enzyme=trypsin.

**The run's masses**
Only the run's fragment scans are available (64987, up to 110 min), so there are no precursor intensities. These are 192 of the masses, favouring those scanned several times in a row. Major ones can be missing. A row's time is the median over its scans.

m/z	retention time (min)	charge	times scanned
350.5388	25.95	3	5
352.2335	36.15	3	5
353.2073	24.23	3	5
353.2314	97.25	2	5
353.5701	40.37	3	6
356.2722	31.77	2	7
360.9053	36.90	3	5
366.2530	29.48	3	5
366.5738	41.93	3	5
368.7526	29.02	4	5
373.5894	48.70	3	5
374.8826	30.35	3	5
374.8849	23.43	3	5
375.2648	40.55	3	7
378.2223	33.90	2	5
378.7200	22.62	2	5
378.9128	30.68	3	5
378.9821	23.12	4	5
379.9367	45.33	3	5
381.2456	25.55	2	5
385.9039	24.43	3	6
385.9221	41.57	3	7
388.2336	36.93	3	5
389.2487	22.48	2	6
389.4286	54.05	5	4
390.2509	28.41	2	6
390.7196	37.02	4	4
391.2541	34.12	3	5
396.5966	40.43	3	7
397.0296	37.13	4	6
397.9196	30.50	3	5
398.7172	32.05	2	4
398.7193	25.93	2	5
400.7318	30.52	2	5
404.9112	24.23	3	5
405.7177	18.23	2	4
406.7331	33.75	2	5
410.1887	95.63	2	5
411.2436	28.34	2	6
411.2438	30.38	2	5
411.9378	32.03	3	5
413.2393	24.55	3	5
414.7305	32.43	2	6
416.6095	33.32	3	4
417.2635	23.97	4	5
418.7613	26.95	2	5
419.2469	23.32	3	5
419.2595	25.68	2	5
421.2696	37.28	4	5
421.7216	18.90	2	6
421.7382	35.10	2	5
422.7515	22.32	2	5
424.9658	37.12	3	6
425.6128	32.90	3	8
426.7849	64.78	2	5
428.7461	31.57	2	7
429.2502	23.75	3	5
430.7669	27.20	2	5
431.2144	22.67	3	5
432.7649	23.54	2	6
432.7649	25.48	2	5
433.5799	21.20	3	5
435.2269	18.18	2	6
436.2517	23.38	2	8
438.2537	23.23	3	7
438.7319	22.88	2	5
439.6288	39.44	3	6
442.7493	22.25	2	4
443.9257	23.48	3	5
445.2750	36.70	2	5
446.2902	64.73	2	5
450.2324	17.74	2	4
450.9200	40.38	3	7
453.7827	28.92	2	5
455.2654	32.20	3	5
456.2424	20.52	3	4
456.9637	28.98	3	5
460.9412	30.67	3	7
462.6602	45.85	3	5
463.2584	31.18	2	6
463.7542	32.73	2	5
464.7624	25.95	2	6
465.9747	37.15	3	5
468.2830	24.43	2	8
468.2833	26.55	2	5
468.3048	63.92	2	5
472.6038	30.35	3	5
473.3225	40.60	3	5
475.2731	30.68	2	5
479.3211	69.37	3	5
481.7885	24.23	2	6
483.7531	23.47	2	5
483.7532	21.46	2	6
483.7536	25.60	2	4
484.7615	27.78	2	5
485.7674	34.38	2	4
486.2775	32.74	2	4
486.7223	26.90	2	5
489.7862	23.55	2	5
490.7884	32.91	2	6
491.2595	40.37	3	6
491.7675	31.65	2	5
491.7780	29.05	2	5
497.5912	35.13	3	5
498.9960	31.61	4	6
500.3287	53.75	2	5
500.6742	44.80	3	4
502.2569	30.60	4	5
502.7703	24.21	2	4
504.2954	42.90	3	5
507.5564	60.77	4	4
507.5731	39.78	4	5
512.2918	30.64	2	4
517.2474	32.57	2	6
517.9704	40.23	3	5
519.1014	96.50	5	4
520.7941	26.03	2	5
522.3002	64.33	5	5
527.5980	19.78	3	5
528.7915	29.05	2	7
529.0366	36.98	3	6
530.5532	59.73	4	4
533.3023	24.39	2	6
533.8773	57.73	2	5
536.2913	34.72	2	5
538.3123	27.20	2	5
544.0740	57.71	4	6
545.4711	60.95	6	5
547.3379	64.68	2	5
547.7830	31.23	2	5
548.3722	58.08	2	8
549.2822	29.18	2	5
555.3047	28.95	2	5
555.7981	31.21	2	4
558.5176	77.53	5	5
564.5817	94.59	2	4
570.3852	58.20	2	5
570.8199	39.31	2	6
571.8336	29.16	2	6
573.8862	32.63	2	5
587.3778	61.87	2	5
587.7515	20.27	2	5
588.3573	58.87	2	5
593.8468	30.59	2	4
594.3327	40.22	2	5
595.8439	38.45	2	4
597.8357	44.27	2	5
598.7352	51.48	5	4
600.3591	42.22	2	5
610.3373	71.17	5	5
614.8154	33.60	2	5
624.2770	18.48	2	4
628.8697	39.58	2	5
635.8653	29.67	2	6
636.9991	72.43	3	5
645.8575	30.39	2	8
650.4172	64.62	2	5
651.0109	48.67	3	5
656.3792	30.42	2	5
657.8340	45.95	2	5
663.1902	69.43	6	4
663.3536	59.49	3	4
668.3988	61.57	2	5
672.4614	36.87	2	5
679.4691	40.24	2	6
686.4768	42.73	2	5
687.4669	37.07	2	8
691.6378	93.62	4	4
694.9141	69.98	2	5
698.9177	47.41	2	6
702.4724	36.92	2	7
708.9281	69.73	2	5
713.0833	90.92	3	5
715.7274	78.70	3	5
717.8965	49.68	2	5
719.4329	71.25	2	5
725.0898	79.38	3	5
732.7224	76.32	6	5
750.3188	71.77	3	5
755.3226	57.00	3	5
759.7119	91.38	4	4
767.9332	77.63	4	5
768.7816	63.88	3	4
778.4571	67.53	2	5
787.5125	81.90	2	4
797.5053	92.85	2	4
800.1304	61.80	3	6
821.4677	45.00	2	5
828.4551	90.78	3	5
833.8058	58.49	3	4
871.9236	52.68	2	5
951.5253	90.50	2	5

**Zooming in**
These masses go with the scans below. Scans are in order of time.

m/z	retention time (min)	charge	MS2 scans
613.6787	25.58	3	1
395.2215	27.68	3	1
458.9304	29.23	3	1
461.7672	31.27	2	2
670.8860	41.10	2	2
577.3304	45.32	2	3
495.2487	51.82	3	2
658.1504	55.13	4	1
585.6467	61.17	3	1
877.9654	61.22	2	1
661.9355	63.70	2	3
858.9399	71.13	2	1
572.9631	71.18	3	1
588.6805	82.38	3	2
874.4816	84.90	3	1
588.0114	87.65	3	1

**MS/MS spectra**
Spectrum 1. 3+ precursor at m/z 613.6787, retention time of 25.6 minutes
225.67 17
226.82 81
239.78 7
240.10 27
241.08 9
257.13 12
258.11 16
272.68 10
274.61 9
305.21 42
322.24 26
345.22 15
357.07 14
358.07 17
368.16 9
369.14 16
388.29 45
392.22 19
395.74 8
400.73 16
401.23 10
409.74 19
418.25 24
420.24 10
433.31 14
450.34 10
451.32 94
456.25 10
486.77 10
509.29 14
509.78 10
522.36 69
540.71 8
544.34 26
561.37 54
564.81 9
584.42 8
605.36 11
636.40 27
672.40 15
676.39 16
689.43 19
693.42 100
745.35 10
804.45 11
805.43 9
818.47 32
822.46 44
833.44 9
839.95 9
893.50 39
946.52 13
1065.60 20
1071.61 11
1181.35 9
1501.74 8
Leading candidate: [TMTpro]-KQQEQAEGNAK[TMTpro]
Conf.: 0.80
Other candidates: K[TMTpro]QQEQAEGNAK[TMTpro], 0.15
The fragments leave the site open.
Assignments, taking the likeliest candidate: 240.10: int QE-18, 257.13: int QQ, 258.11: int QE, 272.68: b_2-17^2, 305.21: cleaved tag, 345.22: b_3^2, 400.73: b_4-18^2, 401.23: b_4-17^2, 409.74: b_4^2, 433.31: b_1, 451.32: y_1, 509.29: b_6^2, 522.36: y_2, 544.34: b_2-17, 561.37: b_2, 564.81: b_7-18^2, 636.40: y_3, 672.40: b_3-17, 676.39: y_4-17, 689.43: b_3, 693.42: y_4, 804.45: y_5-18, 805.43: y_5-17, 818.47: b_4, 822.46: y_5, 893.50: y_6, 946.52: b_5

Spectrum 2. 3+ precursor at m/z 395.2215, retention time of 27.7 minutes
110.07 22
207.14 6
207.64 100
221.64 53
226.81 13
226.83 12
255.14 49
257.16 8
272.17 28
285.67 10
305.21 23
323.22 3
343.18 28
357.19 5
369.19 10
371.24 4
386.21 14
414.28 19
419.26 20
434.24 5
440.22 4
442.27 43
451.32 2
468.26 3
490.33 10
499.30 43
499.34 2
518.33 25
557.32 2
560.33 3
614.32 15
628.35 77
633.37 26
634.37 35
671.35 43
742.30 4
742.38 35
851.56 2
Leading candidate: [TMTpro]-HAGDLNPR
Conf.: 0.99
Assignments: 110.07: H immonium, 221.64: b_1^2, 255.14: y_2-17, 257.16: b_2^2, 272.17: y_2, 285.67: b_3^2, 305.21: cleaved tag, 343.18: b_4^2, 369.19: y_3-17, 386.21: y_3, 414.28: a_1, 442.27: b_1, 499.30: y_4, 614.32: y_5, 671.35: y_6, 742.38: y_7

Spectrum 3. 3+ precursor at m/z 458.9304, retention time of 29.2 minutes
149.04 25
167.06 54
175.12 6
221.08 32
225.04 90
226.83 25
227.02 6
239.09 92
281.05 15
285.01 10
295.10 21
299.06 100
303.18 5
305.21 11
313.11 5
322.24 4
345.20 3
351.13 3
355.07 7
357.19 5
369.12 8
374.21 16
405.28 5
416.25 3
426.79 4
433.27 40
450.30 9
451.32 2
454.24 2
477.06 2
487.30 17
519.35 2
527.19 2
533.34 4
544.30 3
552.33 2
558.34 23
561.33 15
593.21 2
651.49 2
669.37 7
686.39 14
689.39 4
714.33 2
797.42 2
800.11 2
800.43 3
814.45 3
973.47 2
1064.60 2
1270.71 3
Leading candidate: [TMTpro]-QQQQALAQR
Conf.: 0.99
Assignments: 175.12: y_1, 303.18: y_2, 305.21: cleaved tag, 357.19: y_3-17, 374.21: y_3, 405.28: a_1, 433.27: b_1, 487.30: y_4, 533.34: a_2, 544.30: b_2-17, 558.34: y_5, 561.33: b_2, 669.37: y_6-17, 686.39: y_6, 689.39: b_3, 797.42: y_7-17, 800.43: b_4-17, 814.45: y_7

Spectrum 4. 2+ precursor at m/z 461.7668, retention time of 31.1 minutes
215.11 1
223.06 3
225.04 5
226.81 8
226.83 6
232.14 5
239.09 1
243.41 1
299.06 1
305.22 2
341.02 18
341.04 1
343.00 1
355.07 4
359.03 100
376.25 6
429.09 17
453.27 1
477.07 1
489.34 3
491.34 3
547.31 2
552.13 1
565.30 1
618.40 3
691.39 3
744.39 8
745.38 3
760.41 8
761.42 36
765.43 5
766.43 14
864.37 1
Leading candidate: not identified

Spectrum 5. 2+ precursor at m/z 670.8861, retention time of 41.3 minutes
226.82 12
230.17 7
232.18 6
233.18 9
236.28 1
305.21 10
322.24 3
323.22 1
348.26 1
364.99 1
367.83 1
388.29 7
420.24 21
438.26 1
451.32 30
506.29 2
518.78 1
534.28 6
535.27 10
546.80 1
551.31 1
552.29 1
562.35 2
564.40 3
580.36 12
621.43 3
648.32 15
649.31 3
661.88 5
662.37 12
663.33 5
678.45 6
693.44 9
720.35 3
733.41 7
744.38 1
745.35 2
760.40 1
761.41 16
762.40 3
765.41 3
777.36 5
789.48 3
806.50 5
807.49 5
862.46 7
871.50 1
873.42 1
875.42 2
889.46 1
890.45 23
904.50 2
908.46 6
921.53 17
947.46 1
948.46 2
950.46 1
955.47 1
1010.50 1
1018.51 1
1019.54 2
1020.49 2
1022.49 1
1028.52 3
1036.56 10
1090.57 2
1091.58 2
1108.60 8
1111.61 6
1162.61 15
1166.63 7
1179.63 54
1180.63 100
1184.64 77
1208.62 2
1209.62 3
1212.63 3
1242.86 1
Leading candidate: [TMTpro]-DDQGGLK[TMTpro]
Conf.: 0.99
Assignments: 305.21: cleaved tag, 420.24: b_1, 451.32: y_1, 535.27: b_2, 564.40: y_2, 621.43: y_3, 661.88: precursor-18^2, 662.37: precursor-17^2, 663.33: b_3, 678.45: y_4, 720.35: b_4, 777.36: b_5, 789.48: y_5-17, 806.50: y_5, 862.46: a_6, 873.42: b_6-17, 890.45: b_6, 904.50: y_6-17, 921.53: y_6

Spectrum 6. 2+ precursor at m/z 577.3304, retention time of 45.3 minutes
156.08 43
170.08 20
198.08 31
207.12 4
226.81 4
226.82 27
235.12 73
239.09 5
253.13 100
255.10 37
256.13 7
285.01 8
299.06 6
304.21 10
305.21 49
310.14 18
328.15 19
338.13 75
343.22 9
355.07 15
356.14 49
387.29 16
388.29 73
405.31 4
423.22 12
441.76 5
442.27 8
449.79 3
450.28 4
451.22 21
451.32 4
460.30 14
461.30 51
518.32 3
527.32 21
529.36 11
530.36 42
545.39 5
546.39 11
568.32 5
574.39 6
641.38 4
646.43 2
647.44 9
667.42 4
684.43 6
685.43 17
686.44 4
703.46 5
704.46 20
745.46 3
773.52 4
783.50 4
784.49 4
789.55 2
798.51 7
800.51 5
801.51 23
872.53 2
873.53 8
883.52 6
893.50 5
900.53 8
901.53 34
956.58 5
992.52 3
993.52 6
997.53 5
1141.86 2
Leading candidate: unidentified

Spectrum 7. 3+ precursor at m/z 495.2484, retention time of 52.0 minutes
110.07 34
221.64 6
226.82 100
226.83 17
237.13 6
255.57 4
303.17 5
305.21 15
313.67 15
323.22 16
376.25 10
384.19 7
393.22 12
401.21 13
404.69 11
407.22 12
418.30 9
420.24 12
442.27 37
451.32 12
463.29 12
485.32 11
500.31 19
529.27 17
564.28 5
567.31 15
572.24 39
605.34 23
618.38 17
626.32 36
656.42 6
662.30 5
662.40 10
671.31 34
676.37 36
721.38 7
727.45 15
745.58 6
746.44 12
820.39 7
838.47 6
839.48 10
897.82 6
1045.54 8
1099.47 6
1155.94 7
Leading candidate: no reliable match

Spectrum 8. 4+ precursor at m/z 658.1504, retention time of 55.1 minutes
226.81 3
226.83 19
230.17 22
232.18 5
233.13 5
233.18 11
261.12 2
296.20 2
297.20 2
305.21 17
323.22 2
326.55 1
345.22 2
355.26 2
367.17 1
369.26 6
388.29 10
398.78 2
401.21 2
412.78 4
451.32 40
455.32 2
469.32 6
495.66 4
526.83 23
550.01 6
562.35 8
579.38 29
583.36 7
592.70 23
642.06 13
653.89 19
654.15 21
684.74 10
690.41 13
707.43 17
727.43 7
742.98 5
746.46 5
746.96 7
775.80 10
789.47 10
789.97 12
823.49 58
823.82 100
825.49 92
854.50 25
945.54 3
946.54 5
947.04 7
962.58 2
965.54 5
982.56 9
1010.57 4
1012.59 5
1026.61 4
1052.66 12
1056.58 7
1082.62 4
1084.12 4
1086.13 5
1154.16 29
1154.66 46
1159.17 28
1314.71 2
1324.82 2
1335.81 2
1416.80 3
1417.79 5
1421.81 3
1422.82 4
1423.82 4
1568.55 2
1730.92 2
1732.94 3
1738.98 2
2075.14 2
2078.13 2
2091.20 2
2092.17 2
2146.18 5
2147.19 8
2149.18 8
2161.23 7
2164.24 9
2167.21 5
Leading candidate: [TMTpro]-K[TMTpro]SIDK[TMTpro]YQFQQK[TMTpro]
Conf.: 0.99
Assignments: 305.21: cleaved tag, 369.26: b_1^2, 412.78: b_2^2, 451.32: y_1, 469.32: b_3^2, 495.66: b_5^3, 526.83: b_4^2, 550.01: b_6^3, 562.35: y_2-17, 579.38: y_2, 592.70: b_7^3, 653.89: precursor-17^4, 654.15: precursor-17^4+i, 690.41: y_3-17, 707.43: y_3, 742.98: b_5^2, 789.47: y_7^2, 789.97: y_7^2+i, 854.50: y_4, 947.04: y_10^2, 965.54: y_5-17, 982.56: y_5, 1052.66: b_4

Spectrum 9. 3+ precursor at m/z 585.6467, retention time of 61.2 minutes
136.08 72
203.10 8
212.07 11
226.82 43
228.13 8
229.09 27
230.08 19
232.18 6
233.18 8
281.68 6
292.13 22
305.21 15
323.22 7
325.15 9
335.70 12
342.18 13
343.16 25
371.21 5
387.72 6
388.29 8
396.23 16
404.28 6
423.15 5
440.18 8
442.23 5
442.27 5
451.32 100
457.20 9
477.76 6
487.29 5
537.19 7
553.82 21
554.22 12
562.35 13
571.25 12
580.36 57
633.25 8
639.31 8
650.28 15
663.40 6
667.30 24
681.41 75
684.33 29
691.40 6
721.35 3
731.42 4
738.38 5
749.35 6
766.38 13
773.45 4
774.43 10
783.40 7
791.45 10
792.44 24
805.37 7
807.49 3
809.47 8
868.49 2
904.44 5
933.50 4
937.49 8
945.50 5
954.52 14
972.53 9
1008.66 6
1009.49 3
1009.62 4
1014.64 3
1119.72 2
Leading candidate: NNLDNLVYQTEK[TMTpro]
Conf.: 0.99
Assignments: 136.08: Y immonium, 212.07: b_2-17, 228.13: int NL, 229.09: b_2, 230.08: int DN, 281.68: y_2-18^2, 292.13: int YQ, 305.21: cleaved tag, 325.15: b_3-17, 342.18: b_3, 343.16: int NLD, 396.23: y_4-18^2, 440.18: b_4-17, 442.23: int DNLV, 451.32: y_1, 457.20: b_4, 477.76: y_5-18^2, 554.22: b_5-17, 562.35: y_2-18, 571.25: b_5, 580.36: y_2, 663.40: y_3-18, 667.30: b_6-17, 681.41: y_3, 684.33: b_6, 766.38: b_7-17, 783.40: b_7, 791.45: y_4-18, 792.44: y_4-17, 809.47: y_4, 954.52: y_5-18, 972.53: y_5

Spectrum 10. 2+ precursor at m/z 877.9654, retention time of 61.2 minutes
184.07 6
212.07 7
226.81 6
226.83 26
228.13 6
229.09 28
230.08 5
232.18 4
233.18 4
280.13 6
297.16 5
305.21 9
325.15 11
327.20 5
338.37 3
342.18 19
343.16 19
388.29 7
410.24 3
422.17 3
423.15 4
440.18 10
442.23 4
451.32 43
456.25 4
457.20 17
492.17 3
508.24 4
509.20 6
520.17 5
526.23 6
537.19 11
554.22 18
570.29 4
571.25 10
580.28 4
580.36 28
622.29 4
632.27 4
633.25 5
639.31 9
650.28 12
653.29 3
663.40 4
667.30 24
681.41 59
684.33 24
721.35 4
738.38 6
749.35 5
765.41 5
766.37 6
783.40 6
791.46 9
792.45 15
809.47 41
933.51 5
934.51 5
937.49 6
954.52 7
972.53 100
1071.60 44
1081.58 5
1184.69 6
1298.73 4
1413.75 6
The same neutral mass as scan 9, at another charge and at about the same time. Recurring here: that scan's b_5, b_6, b_7, y_1, y_2, y_3, y_4 and y_5.
Leading candidate: NNLDNLVYQTEK[TMTpro]
Conf.: 0.99
Assignments: 212.07: b_2-17, 228.13: int NL, 229.09: b_2, 230.08: int DN, 305.21: cleaved tag, 325.15: b_3-17, 327.20: int NLV, 342.18: b_3, 343.16: int NLD, 440.18: b_4-17, 442.23: int DNLV, 451.32: y_1, 456.25: int LDNL, 457.20: b_4, 554.22: b_5-17, 571.25: b_5, 580.36: y_2, 663.40: y_3-18, 667.30: b_6-17, 681.41: y_3, 684.33: b_6, 766.37: b_7-17, 783.40: b_7, 791.46: y_4-18, 792.45: y_4-17, 809.47: y_4, 954.52: y_5-18, 972.53: y_5, 1071.60: y_6, 1184.69: y_7, 1298.73: y_8, 1413.75: y_9

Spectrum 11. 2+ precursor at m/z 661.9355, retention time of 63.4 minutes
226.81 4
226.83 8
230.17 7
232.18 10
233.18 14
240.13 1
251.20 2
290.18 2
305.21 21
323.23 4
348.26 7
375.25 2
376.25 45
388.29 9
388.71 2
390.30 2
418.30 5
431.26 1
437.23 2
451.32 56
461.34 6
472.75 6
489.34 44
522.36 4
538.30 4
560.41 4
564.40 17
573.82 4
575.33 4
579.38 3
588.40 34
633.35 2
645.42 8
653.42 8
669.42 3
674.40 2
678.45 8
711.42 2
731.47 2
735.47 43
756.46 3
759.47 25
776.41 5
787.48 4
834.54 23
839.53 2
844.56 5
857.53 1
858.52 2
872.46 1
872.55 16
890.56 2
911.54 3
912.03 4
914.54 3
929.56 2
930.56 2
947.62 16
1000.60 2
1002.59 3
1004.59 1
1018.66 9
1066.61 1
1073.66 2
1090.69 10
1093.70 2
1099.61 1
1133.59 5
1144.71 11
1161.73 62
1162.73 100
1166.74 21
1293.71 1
Leading candidate: [TMTpro]-ALVGNLK[TMTpro]
Conf.: 0.85
Assignments: 305.21: cleaved tag, 348.26: a_1, 376.25: b_1, 451.32: y_1, 461.34: a_2, 489.34: b_2, 560.41: a_3, 564.40: y_2, 588.40: b_3, 645.42: b_4, 653.42: precursor-17^2, 678.45: y_3, 731.47: a_5, 735.47: y_4, 759.47: b_5, 834.54: y_5, 844.56: a_6, 872.55: b_6, 947.62: y_6

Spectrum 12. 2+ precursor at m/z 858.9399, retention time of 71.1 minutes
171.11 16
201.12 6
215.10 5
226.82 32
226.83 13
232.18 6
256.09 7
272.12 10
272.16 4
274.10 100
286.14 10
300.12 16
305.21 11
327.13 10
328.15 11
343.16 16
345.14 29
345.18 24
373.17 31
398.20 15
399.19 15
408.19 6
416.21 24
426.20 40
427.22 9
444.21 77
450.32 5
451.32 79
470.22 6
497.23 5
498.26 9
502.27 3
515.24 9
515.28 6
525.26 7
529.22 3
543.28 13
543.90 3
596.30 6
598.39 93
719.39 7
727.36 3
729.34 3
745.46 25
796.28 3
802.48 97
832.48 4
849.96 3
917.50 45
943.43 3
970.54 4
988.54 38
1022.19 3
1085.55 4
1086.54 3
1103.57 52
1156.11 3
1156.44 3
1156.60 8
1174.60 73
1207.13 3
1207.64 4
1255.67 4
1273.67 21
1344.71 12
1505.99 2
Leading candidate: TGDVAVADADGFFK[TMTpro]
Conf.: 0.99
Assignments: 171.11: int VA, 215.10: int DV, 256.09: b_3-18, 272.12: int GDV, 274.10: b_3, 286.14: int DVA, 305.21: cleaved tag, 343.16: int GDVA, 345.18: a_4, 373.17: b_4, 416.21: a_5, 426.20: b_5-18, 444.21: b_5, 451.32: y_1, 515.28: a_6, 525.26: b_6-18, 543.28: b_6, 596.30: b_7-18, 598.39: y_2, 729.34: b_8, 745.46: y_3, 802.48: y_4, 917.50: y_5, 970.54: y_6-18, 988.54: y_6, 1085.55: y_7-18, 1086.54: y_7-17, 1103.57: y_7, 1156.60: y_8-18, 1174.60: y_8, 1255.67: y_9-18, 1273.67: y_9, 1344.71: y_10

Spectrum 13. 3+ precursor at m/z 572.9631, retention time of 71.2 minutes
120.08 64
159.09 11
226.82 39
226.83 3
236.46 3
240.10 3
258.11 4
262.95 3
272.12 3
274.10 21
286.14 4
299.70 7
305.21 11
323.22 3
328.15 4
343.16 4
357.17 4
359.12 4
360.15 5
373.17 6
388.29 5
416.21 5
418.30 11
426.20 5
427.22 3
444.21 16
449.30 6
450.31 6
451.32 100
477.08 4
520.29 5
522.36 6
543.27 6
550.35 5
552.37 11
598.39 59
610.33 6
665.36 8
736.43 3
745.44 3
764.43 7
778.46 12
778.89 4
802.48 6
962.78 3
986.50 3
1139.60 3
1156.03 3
The same neutral mass as scan 12, in a different charge state and at about the same time. Shared peaks include scan 12's b_3, b_4, b_5, b_6, y_1, y_2 and y_4.
Leading candidate: TGDVAVADADGFFK[TMTpro]
Conf.: 0.99
Assignments: 120.08: F immonium, 258.11: int ADA, 272.12: int GDV, 274.10: b_3, 286.14: int DVA, 299.70: y_2^2, 305.21: cleaved tag, 343.16: int GDVA, 357.17: int AVAD, 359.12: int DADG, 373.17: b_4, 416.21: a_5, 426.20: b_5-18, 444.21: b_5, 451.32: y_1, 543.27: b_6, 598.39: y_2, 802.48: y_4

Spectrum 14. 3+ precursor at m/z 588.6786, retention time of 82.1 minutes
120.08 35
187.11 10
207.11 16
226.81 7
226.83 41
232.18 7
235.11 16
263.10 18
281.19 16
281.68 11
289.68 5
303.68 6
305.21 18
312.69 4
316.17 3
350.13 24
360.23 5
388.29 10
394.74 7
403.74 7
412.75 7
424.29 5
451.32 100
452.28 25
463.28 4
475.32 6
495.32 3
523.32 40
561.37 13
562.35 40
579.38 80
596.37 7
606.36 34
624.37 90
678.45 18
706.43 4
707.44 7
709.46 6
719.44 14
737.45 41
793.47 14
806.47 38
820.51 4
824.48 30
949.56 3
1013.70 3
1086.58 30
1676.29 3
Leading candidate: [TMTpro]-FATLSFDVQK[TMTpro]
Conf.: 0.99
Assignments: 120.08: F immonium, 207.11: int SF-28, 235.11: int SF, 263.10: int FD, 281.68: y_2-17^2, 305.21: cleaved tag, 350.13: int SFD, 424.29: a_1, 451.32: y_1, 452.28: b_1, 495.32: a_2, 523.32: b_2, 561.37: y_2-18, 562.35: y_2-17, 579.38: y_2, 596.37: a_3, 606.36: b_3-18, 624.37: b_3, 678.45: y_3, 709.46: a_4, 719.44: b_4-18, 737.45: b_4, 793.47: y_4, 806.47: b_5-18, 824.48: b_5, 1086.58: b_7

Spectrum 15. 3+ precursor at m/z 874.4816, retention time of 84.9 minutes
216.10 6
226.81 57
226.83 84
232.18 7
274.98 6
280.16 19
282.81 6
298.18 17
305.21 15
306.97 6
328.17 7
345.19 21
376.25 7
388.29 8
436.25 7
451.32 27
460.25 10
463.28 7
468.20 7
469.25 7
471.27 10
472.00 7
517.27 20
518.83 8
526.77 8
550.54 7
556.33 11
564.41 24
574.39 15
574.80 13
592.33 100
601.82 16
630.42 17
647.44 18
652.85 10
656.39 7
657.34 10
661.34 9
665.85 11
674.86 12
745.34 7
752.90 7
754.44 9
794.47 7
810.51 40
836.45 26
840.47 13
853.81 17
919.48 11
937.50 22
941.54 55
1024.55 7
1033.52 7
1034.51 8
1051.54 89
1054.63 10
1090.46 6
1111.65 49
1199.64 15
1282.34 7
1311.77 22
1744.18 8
Leading candidate: [TMTpro]-YMWLERSTPVLTM[Oxidation]ELK[TMTpro]
Conf.: 0.50
Assignments: 345.19: int RST, 451.32: y_1, 471.27: y_5^2, 564.41: y_2, 592.33: b_6^2, 840.47: y_4, 941.54: y_5, 1054.63: y_6

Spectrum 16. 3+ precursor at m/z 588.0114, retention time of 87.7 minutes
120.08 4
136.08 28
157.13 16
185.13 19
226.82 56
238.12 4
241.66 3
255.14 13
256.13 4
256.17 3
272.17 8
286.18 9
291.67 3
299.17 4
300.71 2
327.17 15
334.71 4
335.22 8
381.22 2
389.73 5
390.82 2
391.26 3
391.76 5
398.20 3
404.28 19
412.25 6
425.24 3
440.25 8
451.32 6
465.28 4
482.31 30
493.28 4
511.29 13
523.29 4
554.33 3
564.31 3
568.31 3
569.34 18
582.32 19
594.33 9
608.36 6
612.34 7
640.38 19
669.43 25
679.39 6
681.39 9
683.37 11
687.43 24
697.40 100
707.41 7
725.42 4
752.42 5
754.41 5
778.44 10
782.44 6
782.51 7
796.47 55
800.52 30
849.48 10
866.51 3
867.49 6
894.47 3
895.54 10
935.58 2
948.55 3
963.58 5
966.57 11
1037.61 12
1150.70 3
Leading candidate: ALTPSAALAAVVGASPLPR
Conf.: 0.99
Assignments: 157.13: a_2, 185.13: b_2, 238.12: int PSA-18, 241.66: y_4^2, 255.14: y_2-17, 256.13: int PSA, 256.17: int AAL, 272.17: y_2, 286.18: b_3, 327.17: int PSAA, 440.25: int PSAAL, 465.28: y_4-17, 482.31: y_4, 511.29: int PSAALA, 523.29: b_6-18, 569.34: y_5, 594.33: b_7-18, 612.34: b_7, 640.38: y_6, 679.39: y_7-18, 681.39: y_15-18^2, 697.40: y_7, 707.41: b_8-18, 725.42: b_8, 778.44: b_9-18, 849.48: b_10-18, 867.49: b_10, 948.55: b_11-18, 966.57: b_11, 1037.61: y_11, 1150.70: y_12

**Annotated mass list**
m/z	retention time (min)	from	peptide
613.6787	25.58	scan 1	[TMTpro]-KQQEQAEGNAK[TMTpro] (site uncertain)
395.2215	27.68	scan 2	[TMTpro]-HAGDLNPR
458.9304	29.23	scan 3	[TMTpro]-QQQQALAQR
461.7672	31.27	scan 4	not assigned
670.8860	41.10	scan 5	[TMTpro]-DDQGGLK[TMTpro]
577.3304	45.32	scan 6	not assigned
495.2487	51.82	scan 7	not assigned
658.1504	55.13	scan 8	[TMTpro]-K[TMTpro]SIDK[TMTpro]YQFQQK[TMTpro]
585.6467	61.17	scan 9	NNLDNLVYQTEK[TMTpro]
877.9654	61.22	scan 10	NNLDNLVYQTEK[TMTpro]
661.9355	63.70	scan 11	[TMTpro]-ALVGNLK[TMTpro]
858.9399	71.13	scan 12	TGDVAVADADGFFK[TMTpro]
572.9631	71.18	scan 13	TGDVAVADADGFFK[TMTpro]
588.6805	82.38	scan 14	[TMTpro]-FATLSFDVQK[TMTpro]
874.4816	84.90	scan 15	[TMTpro]-YMWLERSTPVLTM[Oxidation]ELK[TMTpro] (only a guess)
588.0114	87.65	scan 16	ALTPSAALAAVVGASPLPR